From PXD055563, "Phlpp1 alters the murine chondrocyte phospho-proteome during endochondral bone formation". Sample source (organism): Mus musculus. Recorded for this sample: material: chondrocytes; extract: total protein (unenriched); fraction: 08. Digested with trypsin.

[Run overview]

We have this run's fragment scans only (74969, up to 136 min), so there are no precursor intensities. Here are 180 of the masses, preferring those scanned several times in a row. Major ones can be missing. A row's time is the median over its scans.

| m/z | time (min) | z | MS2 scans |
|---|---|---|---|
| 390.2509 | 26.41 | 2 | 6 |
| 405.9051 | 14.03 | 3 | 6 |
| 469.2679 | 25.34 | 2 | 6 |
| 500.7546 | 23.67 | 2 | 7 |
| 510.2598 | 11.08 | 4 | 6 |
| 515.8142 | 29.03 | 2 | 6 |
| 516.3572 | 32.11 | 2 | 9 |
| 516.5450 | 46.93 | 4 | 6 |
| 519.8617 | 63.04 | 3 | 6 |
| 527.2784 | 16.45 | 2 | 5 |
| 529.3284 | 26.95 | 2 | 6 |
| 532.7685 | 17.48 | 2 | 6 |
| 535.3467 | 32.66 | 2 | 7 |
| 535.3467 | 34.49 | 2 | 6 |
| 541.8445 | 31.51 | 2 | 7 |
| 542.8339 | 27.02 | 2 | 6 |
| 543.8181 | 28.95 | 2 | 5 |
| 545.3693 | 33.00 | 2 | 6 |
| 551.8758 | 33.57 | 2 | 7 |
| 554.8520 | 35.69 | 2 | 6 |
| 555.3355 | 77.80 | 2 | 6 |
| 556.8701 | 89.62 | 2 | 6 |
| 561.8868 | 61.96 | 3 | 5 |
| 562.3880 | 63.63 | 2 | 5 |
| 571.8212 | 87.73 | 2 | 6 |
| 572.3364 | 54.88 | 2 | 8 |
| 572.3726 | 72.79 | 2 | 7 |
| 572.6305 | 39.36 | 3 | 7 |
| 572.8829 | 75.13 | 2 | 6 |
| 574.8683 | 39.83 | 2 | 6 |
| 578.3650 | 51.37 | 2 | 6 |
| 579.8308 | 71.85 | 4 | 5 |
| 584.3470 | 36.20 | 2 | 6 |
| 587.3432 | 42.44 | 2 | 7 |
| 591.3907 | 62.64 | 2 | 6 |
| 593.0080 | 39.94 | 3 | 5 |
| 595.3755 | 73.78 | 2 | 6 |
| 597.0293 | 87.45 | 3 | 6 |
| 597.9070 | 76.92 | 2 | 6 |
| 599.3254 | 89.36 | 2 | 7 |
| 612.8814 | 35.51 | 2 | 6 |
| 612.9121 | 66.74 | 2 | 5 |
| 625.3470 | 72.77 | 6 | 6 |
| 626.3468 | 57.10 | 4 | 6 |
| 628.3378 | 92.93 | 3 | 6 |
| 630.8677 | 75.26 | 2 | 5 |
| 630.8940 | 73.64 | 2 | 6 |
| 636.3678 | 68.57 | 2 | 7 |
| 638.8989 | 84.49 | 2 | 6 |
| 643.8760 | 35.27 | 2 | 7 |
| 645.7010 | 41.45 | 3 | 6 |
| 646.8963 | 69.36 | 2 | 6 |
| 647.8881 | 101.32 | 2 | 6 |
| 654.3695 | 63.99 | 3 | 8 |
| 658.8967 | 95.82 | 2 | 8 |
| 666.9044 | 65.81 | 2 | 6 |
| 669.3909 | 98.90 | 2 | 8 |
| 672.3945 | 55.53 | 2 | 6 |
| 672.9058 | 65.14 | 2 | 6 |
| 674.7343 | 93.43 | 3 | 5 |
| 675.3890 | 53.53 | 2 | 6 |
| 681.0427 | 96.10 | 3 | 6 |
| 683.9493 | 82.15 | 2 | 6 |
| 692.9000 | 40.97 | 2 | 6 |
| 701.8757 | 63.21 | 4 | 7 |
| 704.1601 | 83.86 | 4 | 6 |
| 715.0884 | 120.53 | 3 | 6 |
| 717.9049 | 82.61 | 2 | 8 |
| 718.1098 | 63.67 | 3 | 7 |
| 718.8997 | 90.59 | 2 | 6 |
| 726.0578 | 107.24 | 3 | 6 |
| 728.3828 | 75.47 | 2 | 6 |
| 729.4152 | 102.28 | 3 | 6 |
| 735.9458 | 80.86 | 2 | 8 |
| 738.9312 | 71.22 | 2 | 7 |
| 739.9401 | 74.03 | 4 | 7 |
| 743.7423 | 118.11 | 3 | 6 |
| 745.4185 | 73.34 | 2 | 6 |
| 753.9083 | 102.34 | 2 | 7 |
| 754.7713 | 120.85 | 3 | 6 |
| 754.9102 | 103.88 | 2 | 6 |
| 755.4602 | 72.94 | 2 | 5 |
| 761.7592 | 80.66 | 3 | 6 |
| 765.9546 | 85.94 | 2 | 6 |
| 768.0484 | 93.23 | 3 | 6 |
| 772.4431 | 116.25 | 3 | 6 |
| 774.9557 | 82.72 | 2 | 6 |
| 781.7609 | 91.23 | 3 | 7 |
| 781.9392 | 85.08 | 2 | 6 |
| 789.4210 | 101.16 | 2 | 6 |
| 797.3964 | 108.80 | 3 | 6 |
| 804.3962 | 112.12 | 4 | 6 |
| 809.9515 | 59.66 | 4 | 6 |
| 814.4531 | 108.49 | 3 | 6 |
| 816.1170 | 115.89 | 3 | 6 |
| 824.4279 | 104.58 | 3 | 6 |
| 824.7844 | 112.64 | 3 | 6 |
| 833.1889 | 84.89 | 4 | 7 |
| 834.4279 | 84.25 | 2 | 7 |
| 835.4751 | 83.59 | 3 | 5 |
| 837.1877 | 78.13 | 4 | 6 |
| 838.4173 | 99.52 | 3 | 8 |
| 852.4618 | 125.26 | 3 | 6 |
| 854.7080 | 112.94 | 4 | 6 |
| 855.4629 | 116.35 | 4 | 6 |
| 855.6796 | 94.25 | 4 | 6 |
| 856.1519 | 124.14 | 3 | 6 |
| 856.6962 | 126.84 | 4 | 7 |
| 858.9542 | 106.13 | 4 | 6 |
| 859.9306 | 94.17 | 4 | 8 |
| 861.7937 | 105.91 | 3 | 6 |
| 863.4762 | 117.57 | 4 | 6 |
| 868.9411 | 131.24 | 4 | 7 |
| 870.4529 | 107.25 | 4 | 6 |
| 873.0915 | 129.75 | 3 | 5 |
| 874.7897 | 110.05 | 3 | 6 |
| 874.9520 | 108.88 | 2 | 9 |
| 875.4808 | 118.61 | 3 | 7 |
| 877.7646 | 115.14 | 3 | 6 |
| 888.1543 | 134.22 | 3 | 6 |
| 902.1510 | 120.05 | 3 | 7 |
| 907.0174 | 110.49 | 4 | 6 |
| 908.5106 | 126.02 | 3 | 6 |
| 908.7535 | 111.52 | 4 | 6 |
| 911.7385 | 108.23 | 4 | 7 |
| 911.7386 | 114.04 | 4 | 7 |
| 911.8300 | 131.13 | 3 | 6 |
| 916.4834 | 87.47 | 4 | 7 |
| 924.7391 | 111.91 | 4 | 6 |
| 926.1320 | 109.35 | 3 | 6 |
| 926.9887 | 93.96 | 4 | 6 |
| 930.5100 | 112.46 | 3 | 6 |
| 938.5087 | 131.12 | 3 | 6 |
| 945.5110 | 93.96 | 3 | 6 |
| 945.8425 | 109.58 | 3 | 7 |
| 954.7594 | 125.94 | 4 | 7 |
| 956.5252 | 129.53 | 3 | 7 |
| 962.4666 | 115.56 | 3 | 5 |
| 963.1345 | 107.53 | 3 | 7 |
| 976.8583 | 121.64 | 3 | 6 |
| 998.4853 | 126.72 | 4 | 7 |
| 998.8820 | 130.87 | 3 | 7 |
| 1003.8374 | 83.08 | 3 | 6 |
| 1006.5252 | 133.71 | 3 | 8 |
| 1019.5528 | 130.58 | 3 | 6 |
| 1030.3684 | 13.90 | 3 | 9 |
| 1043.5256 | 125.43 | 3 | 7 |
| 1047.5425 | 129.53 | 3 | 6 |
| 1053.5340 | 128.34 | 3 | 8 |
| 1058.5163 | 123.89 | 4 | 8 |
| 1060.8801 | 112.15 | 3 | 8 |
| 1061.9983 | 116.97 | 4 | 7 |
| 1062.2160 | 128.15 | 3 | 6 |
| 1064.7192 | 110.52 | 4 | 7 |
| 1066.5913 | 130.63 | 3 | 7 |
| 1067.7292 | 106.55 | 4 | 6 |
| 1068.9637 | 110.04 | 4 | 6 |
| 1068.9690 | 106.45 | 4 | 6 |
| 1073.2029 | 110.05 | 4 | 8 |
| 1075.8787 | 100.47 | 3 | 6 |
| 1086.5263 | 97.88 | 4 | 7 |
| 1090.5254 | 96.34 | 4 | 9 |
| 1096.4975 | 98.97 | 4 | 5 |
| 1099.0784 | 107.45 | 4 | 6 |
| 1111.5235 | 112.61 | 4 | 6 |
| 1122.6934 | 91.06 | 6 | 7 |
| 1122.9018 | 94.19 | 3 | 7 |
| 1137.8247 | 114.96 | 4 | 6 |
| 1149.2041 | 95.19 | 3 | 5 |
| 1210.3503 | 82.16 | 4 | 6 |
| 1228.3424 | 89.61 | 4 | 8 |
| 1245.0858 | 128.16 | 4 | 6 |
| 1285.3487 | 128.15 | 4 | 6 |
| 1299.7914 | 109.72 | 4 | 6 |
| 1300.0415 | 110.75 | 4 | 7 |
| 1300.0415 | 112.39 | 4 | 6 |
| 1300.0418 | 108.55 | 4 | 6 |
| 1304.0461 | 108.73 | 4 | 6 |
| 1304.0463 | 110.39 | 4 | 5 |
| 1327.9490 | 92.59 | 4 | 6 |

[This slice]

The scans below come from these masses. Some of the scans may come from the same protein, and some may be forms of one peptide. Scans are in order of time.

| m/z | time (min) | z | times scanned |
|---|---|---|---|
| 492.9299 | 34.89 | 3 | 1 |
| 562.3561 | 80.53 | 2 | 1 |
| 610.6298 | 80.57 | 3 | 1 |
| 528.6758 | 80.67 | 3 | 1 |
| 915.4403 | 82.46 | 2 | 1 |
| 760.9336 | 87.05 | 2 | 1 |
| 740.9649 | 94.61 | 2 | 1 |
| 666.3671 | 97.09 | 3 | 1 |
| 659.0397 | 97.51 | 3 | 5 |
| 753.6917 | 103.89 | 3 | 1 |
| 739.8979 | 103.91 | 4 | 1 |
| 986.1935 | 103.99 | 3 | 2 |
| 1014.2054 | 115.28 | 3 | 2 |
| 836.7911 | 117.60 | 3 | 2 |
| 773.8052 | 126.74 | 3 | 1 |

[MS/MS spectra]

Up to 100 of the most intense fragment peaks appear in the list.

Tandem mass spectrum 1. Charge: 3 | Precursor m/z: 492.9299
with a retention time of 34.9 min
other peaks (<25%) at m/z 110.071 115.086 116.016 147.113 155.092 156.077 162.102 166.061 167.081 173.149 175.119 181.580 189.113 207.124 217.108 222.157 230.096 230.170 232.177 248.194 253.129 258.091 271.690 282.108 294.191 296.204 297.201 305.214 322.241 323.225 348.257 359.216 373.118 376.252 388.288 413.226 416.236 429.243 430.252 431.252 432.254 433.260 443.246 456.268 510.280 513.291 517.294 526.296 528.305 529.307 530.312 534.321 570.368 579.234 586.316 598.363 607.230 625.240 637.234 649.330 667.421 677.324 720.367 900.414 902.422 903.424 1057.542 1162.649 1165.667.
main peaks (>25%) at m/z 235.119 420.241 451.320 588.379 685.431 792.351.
Assignments: 451.320: y1, 588.379: y2, 685.431: y3, 1057.542: y6, 420.241: b1, 517.294: b2, 677.324: b3, 792.351: b4, 570.368: y2-H2O, 667.421: y3-H2O, 649.330: a3, 207.124: internal PH-CO, 230.096: internal PC[+57.0215]-CO, 235.119: internal PH, 258.091: internal PC[+57.0215], 373.118: internal PC[+57.0215]D, 607.230: internal PC[+57.0215]DPH, 110.071: immonium H, 305.214: whole tag
Candidate peptides: {"[+304.2071]-DPC[+57.0215]DPHK[+304.2071]": "very strong, 98%"}
From: CCN family member 2 (Ccn2, P29268)

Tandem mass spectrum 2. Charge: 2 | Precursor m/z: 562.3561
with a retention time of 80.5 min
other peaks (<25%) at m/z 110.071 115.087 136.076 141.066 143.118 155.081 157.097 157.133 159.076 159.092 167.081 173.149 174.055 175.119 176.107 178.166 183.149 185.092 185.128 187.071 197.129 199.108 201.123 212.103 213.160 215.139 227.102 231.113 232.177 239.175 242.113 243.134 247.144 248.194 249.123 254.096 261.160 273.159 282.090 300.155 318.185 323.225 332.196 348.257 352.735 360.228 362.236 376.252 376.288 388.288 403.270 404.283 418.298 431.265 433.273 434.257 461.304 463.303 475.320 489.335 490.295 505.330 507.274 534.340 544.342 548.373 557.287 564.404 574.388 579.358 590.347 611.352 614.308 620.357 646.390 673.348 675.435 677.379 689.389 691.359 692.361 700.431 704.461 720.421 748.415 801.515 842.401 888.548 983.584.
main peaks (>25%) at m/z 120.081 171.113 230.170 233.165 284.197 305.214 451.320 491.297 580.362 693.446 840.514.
Assignments: 451.320: y1, 580.362: y2, 693.446: y3, 840.514: y4, 171.113: b2, 284.197: b3, 431.265: b4, 675.435: y3-H2O, 143.118: a2, 403.270: a4, 157.133: internal AI-CO, 185.128: internal AI, 215.139: internal IE-CO, 233.165: internal IF-CO, 243.134: internal IE, 261.160: internal IF, 332.196: internal AIF, 120.081: immonium F, 305.214: whole tag
Candidate peptides: {"VAIFIEK[+304.2071]": "strong, 95%"}
From: Protein RCC2 (Rcc2, Q8BK67)

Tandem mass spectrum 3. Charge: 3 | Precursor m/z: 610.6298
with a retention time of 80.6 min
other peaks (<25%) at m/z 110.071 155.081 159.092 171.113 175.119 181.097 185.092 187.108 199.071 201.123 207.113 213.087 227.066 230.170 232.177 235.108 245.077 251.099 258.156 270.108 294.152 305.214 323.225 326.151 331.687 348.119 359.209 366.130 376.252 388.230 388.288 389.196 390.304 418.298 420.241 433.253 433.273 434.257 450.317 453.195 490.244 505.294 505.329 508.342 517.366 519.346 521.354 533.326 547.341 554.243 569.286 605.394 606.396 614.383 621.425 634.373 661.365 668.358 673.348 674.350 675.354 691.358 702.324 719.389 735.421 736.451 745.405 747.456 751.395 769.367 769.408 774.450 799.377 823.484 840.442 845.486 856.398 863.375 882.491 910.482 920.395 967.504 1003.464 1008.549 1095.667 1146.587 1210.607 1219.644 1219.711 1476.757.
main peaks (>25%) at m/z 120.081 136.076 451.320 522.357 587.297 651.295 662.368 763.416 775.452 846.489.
Assignments: 175.119: y1, 453.195: y3, 554.243: y4, 651.295: y5, 326.151: y5^2, 863.375: y7, 920.395: y8, 418.298: b1, 547.341: b2, 662.368: b3, 763.416: b4, 910.482: b5, 967.504: b6, 258.156: y2-CH4SO, 389.196: y3-CH4SO, 490.244: y4-CH4SO, 587.297: y5-CH4SO, 294.152: y5-CH4SO^2, 702.324: y6-CH4SO, 799.377: y7-CH4SO, 856.398: y8-CH4SO, 1003.464: y9-CH4SO, 745.405: b4-H2O, 390.304: a1, 519.346: a2, 634.373: a3, 735.421: a4, 882.491: a5, 270.108: internal GPD, 120.081: immonium F, 305.214: whole tag
Candidate peptides: {"[+304.2071]-LEDTFGPDPTMM[+15.9949]R": "weak, 55%", "[+304.2071]-LEDTFGPDPTM[+15.9949]MR": "weak, 45%"}
Localization is not certain.
From: CCN family member 2 (Ccn2, P29268)
Probable co-eluting peptide: [+304.2071]-EVEIAYSDVAK[+304.2071] [z=3] - 451.320: y1, 522.357: y2, 533.326: b2, 621.425: y3, 736.451: y4, 775.452: b4, 823.484: y5, 846.489: b5

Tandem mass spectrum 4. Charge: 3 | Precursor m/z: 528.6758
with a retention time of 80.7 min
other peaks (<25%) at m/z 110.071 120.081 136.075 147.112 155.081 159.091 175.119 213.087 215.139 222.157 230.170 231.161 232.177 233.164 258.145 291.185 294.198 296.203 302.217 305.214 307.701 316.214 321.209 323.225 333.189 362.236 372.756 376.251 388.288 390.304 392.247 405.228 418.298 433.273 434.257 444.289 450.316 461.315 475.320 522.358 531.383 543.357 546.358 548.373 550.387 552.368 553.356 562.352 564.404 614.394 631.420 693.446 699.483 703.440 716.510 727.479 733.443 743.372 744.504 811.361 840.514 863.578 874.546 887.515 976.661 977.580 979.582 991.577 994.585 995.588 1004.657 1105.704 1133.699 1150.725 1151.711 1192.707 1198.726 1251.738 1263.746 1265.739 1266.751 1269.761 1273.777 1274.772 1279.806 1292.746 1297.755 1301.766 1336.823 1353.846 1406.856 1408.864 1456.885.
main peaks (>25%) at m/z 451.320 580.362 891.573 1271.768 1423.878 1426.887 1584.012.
Compared with scan 2, this peptide measures about 460.31 Da heavier. Shared peaks include that scan's y1, y2, y3 and y4. Shifted by that mass: that scan's b2 to 631.420 (b3 here), b3 to 744.504 (b4 here), b4 to 891.573 (b5 here).
Assignments: 451.320: y1, 580.362: y2, 693.446: y3, 840.514: y4, 562.352: y7^2, 461.315: b1, 231.161: b1^2, 631.420: b3, 316.214: b3^2, 744.504: b4, 372.756: b4^2, 891.573: b5, 1004.657: b6, 1133.699: b7, 543.357: b2-NH3, 614.394: b3-NH3, 307.701: b3-NH3^2, 727.479: b4-NH3, 874.546: b5-NH3, 716.510: a4, 863.578: a5, 976.661: a6, 1105.704: a7, 1584.012: prec, 120.081: immonium F, 305.214: whole tag
Candidate peptides: {"[+304.2071]-RVAIFIEK[+304.2071]": "very strong, 99%"}
From: Protein RCC2 (Rcc2, Q8BK67)

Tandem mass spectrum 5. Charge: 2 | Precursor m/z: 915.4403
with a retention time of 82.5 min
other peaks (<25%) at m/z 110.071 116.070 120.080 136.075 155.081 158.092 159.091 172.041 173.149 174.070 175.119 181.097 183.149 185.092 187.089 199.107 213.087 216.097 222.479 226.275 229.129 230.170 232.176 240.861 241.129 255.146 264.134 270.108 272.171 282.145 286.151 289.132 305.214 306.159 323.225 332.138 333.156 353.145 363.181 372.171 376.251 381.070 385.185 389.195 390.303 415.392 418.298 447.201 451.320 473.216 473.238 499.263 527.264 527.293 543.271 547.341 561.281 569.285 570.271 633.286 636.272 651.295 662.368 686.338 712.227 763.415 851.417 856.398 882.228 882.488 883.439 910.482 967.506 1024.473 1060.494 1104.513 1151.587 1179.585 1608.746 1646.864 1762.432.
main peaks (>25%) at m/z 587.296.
Assignments: 175.119: y1, 306.159: y2, 651.295: y5, 418.298: b1, 547.341: b2, 662.368: b3, 763.415: b4, 910.482: b5, 967.506: b6, 1179.585: b8, 158.092: y1-NH3, 289.132: y2-NH3, 389.195: y3-CH4SO, 587.296: y5-CH4SO, 633.286: y5-H2O, 856.398: y8-CH4SO, 1104.513: y10-CH4SO, 390.303: a1, 882.488: a5, 1151.587: a8, 883.439: prec-CH4SO^2, 270.108: internal GPD, 120.080: immonium F, 305.214: whole tag
Candidate peptides: {"[+304.2071]-LEDTFGPDPTM[+15.9949]MR": "very strong, 98%"}
From: CCN family member 2 (Ccn2, P29268)

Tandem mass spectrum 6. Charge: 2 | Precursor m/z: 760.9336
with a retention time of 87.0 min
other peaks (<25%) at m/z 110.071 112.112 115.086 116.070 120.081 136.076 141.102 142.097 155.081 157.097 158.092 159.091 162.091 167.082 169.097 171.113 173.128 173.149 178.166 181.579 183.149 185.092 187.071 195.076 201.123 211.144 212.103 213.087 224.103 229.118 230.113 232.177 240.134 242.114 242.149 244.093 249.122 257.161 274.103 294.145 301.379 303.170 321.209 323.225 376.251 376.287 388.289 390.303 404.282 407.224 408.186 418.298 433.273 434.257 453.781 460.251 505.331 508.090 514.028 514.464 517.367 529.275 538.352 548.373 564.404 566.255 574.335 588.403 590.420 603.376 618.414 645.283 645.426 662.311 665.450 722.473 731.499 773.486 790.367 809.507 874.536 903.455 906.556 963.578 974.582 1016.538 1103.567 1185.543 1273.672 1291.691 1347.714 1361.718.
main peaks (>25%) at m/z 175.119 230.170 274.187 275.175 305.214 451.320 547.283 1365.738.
Assignments: 175.119: y1, 274.187: y2, 460.251: y4, 547.283: y5, 662.311: y6, 790.367: y7, 903.455: y8, 1016.538: y9, 1103.567: y10, 418.298: b1, 505.331: b2, 618.414: b3, 731.499: b4, 974.582: b6, 158.092: y1-NH3, 257.161: y2-NH3, 529.275: y5-H2O, 645.283: y6-NH3, 390.303: a1, 590.420: a3, 274.103: internal SGE, 305.214: whole tag
Candidate peptides: {"[+304.2071]-LSLLQDSGEVR": "very strong, 99%"}
From: Eukaryotic translation initiation factor 5A-1 (Eif5a, P63242)

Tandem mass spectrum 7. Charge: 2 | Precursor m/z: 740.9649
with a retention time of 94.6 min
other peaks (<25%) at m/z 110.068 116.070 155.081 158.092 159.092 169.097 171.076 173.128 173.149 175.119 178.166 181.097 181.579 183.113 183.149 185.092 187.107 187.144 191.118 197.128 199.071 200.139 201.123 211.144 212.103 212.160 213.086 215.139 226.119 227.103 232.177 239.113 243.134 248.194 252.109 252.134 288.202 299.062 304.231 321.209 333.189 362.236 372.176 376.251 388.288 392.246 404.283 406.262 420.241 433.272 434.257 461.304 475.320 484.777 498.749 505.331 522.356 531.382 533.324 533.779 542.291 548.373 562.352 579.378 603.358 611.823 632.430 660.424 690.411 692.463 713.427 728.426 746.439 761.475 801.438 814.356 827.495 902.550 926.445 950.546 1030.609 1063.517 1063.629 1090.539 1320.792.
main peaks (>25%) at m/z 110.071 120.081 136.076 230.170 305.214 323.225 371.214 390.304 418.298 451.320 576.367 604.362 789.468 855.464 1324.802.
Assignments: 451.320: y1, 579.378: y2, 692.463: y3, 950.546: y5, 1063.629: y6, 418.298: b1, 531.382: b2, 660.424: b3, 789.468: b4, 902.550: b5, 1030.609: b6, 562.352: y2-NH3, 390.304: a1, 632.430: a3, 761.475: a4, 372.176: internal LEE, 305.214: whole tag
Candidate peptides: {"[+304.2071]-ILEELQK[+304.2071]": "moderate, 80%", "[+304.2071]-IIEEIQK[+304.2071]": "very weak, 5%", "[+304.2071]-LLEELQK[+304.2071]": "very weak, 5%", "[+304.2071]-LIEEIQK[+304.2071]": "very weak, 5%"}
The sequence fits with Ile and with Leu.
From: Ankyrin repeat domain-containing protein 17 (Ankrd17, Q99NH0) (or a close relative)

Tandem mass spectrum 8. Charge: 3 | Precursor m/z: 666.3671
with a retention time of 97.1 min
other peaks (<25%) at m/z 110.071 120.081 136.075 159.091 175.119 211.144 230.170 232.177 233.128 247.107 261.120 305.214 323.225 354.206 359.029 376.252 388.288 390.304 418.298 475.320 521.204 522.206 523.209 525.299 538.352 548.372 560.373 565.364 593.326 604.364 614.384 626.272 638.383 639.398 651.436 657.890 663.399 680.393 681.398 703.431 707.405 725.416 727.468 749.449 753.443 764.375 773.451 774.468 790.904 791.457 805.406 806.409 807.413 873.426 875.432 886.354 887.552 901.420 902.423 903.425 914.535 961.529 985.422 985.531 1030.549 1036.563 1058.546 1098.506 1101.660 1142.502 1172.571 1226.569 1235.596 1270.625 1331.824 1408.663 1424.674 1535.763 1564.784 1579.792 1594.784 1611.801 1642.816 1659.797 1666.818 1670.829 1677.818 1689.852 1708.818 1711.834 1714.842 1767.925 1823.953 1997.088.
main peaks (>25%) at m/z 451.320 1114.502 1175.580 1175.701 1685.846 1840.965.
Assignments: 451.320: y1, 614.384: y2, 727.468: y3, 961.529: y5, 1579.792: y11, 418.298: b1, 663.399: b4, 1036.563: b7, 1270.625: b9, 390.304: a1, 1997.088: prec, 120.081: immonium F, 136.075: immonium Y, 305.214: whole tag
Candidate peptides: {"[+304.2071]-ITSGPFEPDLYK[+304.2071], carrying a sodium ion in place of a proton (+21.982 Da) at an undetermined site": "weak, 40%"}
From: Proliferation-associated protein 2G4 (Pa2g4, P50580), if the peptide is right

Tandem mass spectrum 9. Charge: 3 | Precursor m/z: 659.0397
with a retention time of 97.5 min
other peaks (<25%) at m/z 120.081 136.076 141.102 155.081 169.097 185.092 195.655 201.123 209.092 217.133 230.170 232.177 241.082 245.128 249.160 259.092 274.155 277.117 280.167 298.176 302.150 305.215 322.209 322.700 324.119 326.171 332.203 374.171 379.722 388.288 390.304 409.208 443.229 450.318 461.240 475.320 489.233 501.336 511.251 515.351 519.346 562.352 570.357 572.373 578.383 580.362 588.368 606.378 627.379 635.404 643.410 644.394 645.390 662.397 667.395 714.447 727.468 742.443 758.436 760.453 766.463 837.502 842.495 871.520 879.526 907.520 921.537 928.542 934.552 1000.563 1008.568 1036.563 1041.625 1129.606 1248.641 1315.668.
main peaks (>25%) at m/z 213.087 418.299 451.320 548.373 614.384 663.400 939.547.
Assignments: 451.320: y1, 614.384: y2, 727.468: y3, 842.495: y4, 939.547: y5, 418.299: b1, 519.346: b2, 606.378: b3, 663.400: b4, 760.453: b5, 907.520: b6, 1036.563: b7, 1248.641: b9, 921.537: y5-H2O, 501.336: b2-H2O, 588.368: b3-H2O, 645.390: b4-H2O, 742.443: b5-H2O, 390.304: a1, 578.383: a3, 635.404: a4, 879.526: a6, 1008.568: a7, 155.081: internal GP, 185.092: internal PD-CO, 213.087: internal PD, 217.133: internal PF-CO, 245.128: internal PF, 277.117: internal FE, 302.150: internal GPF, 326.171: internal PDL, 374.171: internal PFE, 489.233: internal PDLY, 120.081: immonium F, 136.076: immonium Y, 305.215: whole tag
Candidate peptides: {"[+304.2071]-ITSGPFEPDLYK[+304.2071]": "very strong, 99%"}
From: Proliferation-associated protein 2G4 (Pa2g4, P50580)

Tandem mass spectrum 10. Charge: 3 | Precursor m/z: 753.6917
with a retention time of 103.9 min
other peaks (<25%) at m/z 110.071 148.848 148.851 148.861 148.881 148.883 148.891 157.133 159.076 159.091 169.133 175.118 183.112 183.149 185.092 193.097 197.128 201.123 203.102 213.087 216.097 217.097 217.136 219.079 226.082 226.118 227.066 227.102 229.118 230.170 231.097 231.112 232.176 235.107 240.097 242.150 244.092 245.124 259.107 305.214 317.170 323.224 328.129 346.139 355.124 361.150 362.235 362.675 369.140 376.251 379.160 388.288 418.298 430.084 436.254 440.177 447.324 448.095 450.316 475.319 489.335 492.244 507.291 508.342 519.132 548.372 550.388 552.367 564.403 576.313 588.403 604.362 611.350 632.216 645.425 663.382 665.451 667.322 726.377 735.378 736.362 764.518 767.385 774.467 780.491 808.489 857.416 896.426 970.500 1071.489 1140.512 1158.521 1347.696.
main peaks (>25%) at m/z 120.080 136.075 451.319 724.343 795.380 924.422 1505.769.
Assignments: 451.319: y1, 611.350: y2, 726.377: y3, 857.416: y4, 970.500: y5, 436.254: b1, 507.291: b2, 667.322: b3, 724.343: b4, 795.380: b5, 924.422: b6, 1071.489: b7, 1158.521: b8, 1140.512: b8-H2O, 767.385: a5, 896.426: a6, 120.080: immonium F, 305.214: whole tag
Candidate peptides: {"[+304.2071]-MAC[+57.0215]GAEFSMLMDC[+57.0215]K[+304.2071]": "very strong, 99%"}
From: Protein RCC2 (Rcc2, Q8BK67)

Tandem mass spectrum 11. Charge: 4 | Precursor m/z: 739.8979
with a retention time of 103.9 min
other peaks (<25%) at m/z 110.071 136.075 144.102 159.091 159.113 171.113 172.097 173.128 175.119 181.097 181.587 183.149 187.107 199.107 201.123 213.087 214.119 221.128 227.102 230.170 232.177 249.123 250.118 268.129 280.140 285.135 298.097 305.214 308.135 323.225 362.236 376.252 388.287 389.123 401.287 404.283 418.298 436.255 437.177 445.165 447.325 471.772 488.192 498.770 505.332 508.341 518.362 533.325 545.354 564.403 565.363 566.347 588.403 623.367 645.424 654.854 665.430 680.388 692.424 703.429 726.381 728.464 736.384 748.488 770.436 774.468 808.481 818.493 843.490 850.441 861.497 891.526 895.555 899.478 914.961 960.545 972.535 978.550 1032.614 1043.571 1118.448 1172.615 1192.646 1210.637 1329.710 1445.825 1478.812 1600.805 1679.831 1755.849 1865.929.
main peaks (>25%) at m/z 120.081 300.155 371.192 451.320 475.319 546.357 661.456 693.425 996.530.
Assignments: 451.320: y1, 564.403: y2, 661.456: y3, 748.488: y4, 895.555: y5, 1032.614: y6, 1192.646: y7, 726.381: y9^2, 1679.831: y11, 1865.929: y13, 362.236: b1, 475.319: b2, 546.357: b3, 693.425: b4, 891.526: b6, 978.550: b7, 960.545: b7-H2O, 447.325: a2, 518.362: a3, 665.430: a4, 159.113: internal SV-CO, 171.113: internal PT-CO, 173.128: internal SI-CO, 181.097: internal PT-H2O, 187.107: internal SV, 199.107: internal PT, 201.123: internal SI, 214.119: internal VN, 285.135: internal HF, 298.097: internal C[+57.0215]H, 389.123: internal NNC[+57.0215], 445.165: internal C[+57.0215]HF, 488.192: internal VNNC[+57.0215], 110.071: immonium H, 120.081: immonium F, 305.214: whole tag
Candidate peptides: {"[+304.2071]-GIAFPTSISVNNC[+57.0215]VC[+57.0215]HFSPLK[+304.2071]": "very strong, 99%"}
From: Proliferation-associated protein 2G4 (Pa2g4, P50580)

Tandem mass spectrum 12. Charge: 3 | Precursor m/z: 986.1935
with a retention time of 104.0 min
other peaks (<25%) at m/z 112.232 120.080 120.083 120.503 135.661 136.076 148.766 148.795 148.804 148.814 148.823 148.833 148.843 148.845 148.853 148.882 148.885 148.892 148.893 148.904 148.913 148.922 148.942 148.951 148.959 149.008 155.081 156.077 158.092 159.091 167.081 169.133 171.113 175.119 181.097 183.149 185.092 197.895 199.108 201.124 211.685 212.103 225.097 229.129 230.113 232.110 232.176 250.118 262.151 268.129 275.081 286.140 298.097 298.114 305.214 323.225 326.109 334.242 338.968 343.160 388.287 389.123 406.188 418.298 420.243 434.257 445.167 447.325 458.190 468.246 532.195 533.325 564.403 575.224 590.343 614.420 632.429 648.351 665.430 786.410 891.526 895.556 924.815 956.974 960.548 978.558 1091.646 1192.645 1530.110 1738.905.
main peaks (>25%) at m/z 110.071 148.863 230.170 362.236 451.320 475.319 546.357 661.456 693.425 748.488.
The same neutral mass as scan 11, in a different charge state and at about the same time. Shared peaks include scan 11's b6, b7, y1, y2, y3, y4, y5 and y7.
Assignments: 451.320: y1, 564.403: y2, 661.456: y3, 748.488: y4, 895.556: y5, 1192.645: y7, 362.236: b1, 475.319: b2, 546.357: b3, 693.425: b4, 891.526: b6, 978.558: b7, 1091.646: b8, 960.548: b7-H2O, 334.242: a1, 447.325: a2, 665.430: a4, 167.081: internal SP-H2O, 171.113: internal PT-CO, 181.097: internal PT-H2O, 185.092: internal SP, 199.108: internal PT, 201.124: internal SI, 268.129: internal PTS-H2O, 275.081: internal NC[+57.0215], 286.140: internal PTS, 298.097: internal C[+57.0215]H, 389.123: internal NNC[+57.0215], 445.167: internal C[+57.0215]HF, 532.195: internal C[+57.0215]HFS, 110.071: immonium H, 120.080: immonium F, 305.214: whole tag
Candidate peptides: {"[+304.2071]-GIAFPTSISVNNC[+57.0215]VC[+57.0215]HFSPLK[+304.2071]": "very strong, 99%"}
From: Proliferation-associated protein 2G4 (Pa2g4, P50580)

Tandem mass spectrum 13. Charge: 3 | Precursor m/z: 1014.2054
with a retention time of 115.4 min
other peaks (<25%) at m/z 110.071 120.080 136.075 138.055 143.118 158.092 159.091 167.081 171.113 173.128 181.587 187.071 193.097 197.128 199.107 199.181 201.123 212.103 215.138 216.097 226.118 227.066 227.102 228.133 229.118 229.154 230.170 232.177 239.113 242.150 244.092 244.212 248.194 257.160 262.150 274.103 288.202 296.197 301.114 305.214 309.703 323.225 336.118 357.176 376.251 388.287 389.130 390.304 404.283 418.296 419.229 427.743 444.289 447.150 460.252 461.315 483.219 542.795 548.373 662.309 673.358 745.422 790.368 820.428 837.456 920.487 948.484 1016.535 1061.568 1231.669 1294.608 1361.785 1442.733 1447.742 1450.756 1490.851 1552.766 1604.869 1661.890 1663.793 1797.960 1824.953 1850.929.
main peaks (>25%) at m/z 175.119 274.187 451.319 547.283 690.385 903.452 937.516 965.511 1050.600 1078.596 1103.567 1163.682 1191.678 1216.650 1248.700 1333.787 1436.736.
Relative to scan 6, the neutral mass is about 1519.74 Da heavier. Recurring here: that scan's y2, y4, y5, y6, y7, y8, y9 and y10.
Assignments: 175.119: y1, 274.187: y2, 460.252: y4, 547.283: y5, 662.309: y6, 790.368: y7, 903.452: y8, 1016.535: y9, 1103.567: y10, 1216.650: y11, 1436.736: y13, 461.315: b1, 690.385: b3, 837.456: b4, 419.229: b4^2, 965.511: b5, 1078.596: b6, 1191.678: b7, 1248.700: b8, 1361.785: b9, 745.422: b10^2, 1604.869: b11, 1661.890: b12, 1824.953: b13, 158.092: y1-NH3, 257.160: y2-NH3, 673.358: b3-NH3, 820.428: b4-NH3, 948.484: b5-NH3, 1061.568: b6-NH3, 1231.669: b8-NH3, 937.516: a5, 1050.600: a6, 1163.682: a7, 1333.787: a9, 143.118: internal IG-CO, 171.113: internal IG, 173.128: internal LS-CO, 187.071: internal GE, 201.123: internal LS, 216.097: internal QD-CO, 229.118: internal EV, 242.150: internal QL, 244.092: internal QD, 274.103: internal SGE, 301.114: internal QDG, 336.118: internal DGY, 357.176: internal IQD, 389.130: internal DSGE, 120.080: immonium F, 136.075: immonium Y, 305.214: whole tag
Candidate peptides: {"[+304.2071]-RNDFQLIGIQDGYLSLLQDSGEVR": "very strong, 99%"}
From: Eukaryotic translation initiation factor 5A-1 (Eif5a, P63242)

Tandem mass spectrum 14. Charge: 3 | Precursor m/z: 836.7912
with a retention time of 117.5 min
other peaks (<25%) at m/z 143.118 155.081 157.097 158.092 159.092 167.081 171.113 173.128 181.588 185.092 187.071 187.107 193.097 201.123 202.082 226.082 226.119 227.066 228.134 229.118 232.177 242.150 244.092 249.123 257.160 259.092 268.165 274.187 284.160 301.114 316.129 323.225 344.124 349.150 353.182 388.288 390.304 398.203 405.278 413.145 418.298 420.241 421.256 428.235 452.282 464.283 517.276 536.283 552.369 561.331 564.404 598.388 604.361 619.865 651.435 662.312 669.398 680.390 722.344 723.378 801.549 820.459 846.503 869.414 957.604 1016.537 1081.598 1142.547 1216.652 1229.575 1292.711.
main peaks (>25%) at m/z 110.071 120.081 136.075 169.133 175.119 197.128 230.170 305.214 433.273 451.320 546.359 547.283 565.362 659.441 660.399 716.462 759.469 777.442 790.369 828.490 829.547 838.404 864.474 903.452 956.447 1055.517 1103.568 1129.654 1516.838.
Relative to scan 13, the neutral mass is about 532.24 Da lighter. The peaks in common include scan 13's y2, y5, y6, y7, y8, y9, y10 and y11. Shifted by that mass: that scan's b5 to 433.273 (b1 here), b6 to 546.359 (b2 here), b7 to 659.441 (b3 here), b8 to 716.462 (b4 here), b9 to 829.547 (b5 here).
Assignments: 175.119: y1, 274.187: y2, 547.283: y5, 662.312: y6, 790.369: y7, 903.452: y8, 1016.537: y9, 1103.568: y10, 1216.652: y11, 433.273: b1, 546.359: b2, 659.441: b3, 716.462: b4, 829.547: b5, 957.604: b6, 1129.654: b8, 1292.711: b9, 158.092: y1-NH3, 257.160: y2-NH3, 405.278: a1, 801.549: a5, 301.114: internal QDG, 136.075: immonium Y, 305.214: whole tag
Candidate peptides: {"[+304.2071]-QLIGIQDGYLSLLQDSGEVR": "very strong, 99%"}
From: Eukaryotic translation initiation factor 5A-1 (Eif5a, P63242)

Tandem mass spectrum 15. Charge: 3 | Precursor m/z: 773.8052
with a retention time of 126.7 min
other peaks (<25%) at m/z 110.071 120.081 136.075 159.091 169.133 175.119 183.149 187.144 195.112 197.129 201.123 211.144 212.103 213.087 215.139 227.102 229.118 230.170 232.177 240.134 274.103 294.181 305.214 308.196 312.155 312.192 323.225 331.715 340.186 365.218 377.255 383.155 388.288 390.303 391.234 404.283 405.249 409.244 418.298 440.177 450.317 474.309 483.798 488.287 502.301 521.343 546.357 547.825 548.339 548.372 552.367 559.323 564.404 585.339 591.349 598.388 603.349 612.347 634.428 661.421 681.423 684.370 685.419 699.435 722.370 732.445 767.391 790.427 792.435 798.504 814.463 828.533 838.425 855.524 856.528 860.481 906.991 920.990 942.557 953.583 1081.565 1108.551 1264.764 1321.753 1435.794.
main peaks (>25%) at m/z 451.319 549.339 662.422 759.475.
Assignments: 451.319: y1, 552.367: y2, 699.435: y3, 798.504: y4, 855.524: y5, 942.557: y6, 732.445: y11^2, 418.298: b1, 549.339: b2, 662.422: b3, 759.475: b4, 856.528: b5, 953.583: b6, 1264.764: b9, 681.423: y3-H2O, 390.303: a1, 521.343: a2, 634.428: a3, 828.533: a5, 183.149: internal LP-CO, 187.144: internal LT-CO, 195.112: internal PP, 197.129: internal LT-H2O, 201.123: internal IS, 211.144: internal LP, 215.139: internal LT, 294.181: internal PLT-H2O, 308.196: internal LPP, 312.192: internal PLT, 405.249: internal LPPP, 409.244: internal PPLT, 502.301: internal PPPPL, 603.349: internal PPPPLT, 120.081: immonium F, 305.214: whole tag
Candidate peptides: {"[+304.2071]-LMLPPPPLTISGVFTK[+304.2071]": "very strong, 99%"}
From: DNA ligase 1 (Lig1, P37913)

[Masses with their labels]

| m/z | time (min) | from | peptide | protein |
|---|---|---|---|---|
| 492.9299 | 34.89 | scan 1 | [+304.2071]-DPC[+57.0215]DPHK[+304.2071] | Ccn2 |
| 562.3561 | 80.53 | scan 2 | VAIFIEK[+304.2071] | Rcc2 |
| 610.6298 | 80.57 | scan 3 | [+304.2071]-LEDTFGPDPTMM[+15.9949]R (site uncertain) | Ccn2 |
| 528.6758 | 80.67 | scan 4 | [+304.2071]-RVAIFIEK[+304.2071] | Rcc2 |
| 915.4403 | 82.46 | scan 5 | [+304.2071]-LEDTFGPDPTM[+15.9949]MR | Ccn2 |
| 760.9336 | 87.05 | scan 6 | [+304.2071]-LSLLQDSGEVR | Eif5a |
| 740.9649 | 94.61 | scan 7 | [+304.2071]-ILEELQK[+304.2071] (I or L uncertain) | Ankrd17 (or a close relative) |
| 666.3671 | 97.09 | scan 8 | [+304.2071]-ITSGPFEPDLYK[+304.2071], carrying a sodium ion in place of a proton (+21.982 Da) at an undetermined site (only a guess) | Pa2g4, if the peptide is right |
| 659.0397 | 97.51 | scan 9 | [+304.2071]-ITSGPFEPDLYK[+304.2071] | Pa2g4 |
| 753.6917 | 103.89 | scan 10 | [+304.2071]-MAC[+57.0215]GAEFSMLMDC[+57.0215]K[+304.2071] | Rcc2 |
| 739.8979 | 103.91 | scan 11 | [+304.2071]-GIAFPTSISVNNC[+57.0215]VC[+57.0215]HFSPLK[+304.2071] | Pa2g4 |
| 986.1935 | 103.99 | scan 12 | [+304.2071]-GIAFPTSISVNNC[+57.0215]VC[+57.0215]HFSPLK[+304.2071] | Pa2g4 |
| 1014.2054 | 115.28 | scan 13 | [+304.2071]-RNDFQLIGIQDGYLSLLQDSGEVR | Eif5a |
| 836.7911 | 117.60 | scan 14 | [+304.2071]-QLIGIQDGYLSLLQDSGEVR | Eif5a |
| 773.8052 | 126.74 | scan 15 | [+304.2071]-LMLPPPPLTISGVFTK[+304.2071] | Lig1 |

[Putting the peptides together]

- Scans 1, 3 and 5: 2 peptides of CCN family member 2 (Ccn2, P29268). These scans cover residues 71-77 and 183-195 of its 348 residues.
- Scans 2, 4 and 10: 3 peptides of Protein RCC2 (Rcc2, Q8BK67). These scans cover residues 257-270 and 309-316 of its 520 residues.
- Scans 6, 13 and 14: 3 peptides of Eukaryotic translation initiation factor 5A-1 (Eif5a, P63242). These scans cover residues 86-109 of its 154 residues.
- Scans 9, 11 and 12: 2 peptides of Proliferation-associated protein 2G4 (Pa2g4, P50580). These scans cover residues 73-93 and 333-344 of its 394 residues. Scan 8 may belong here too.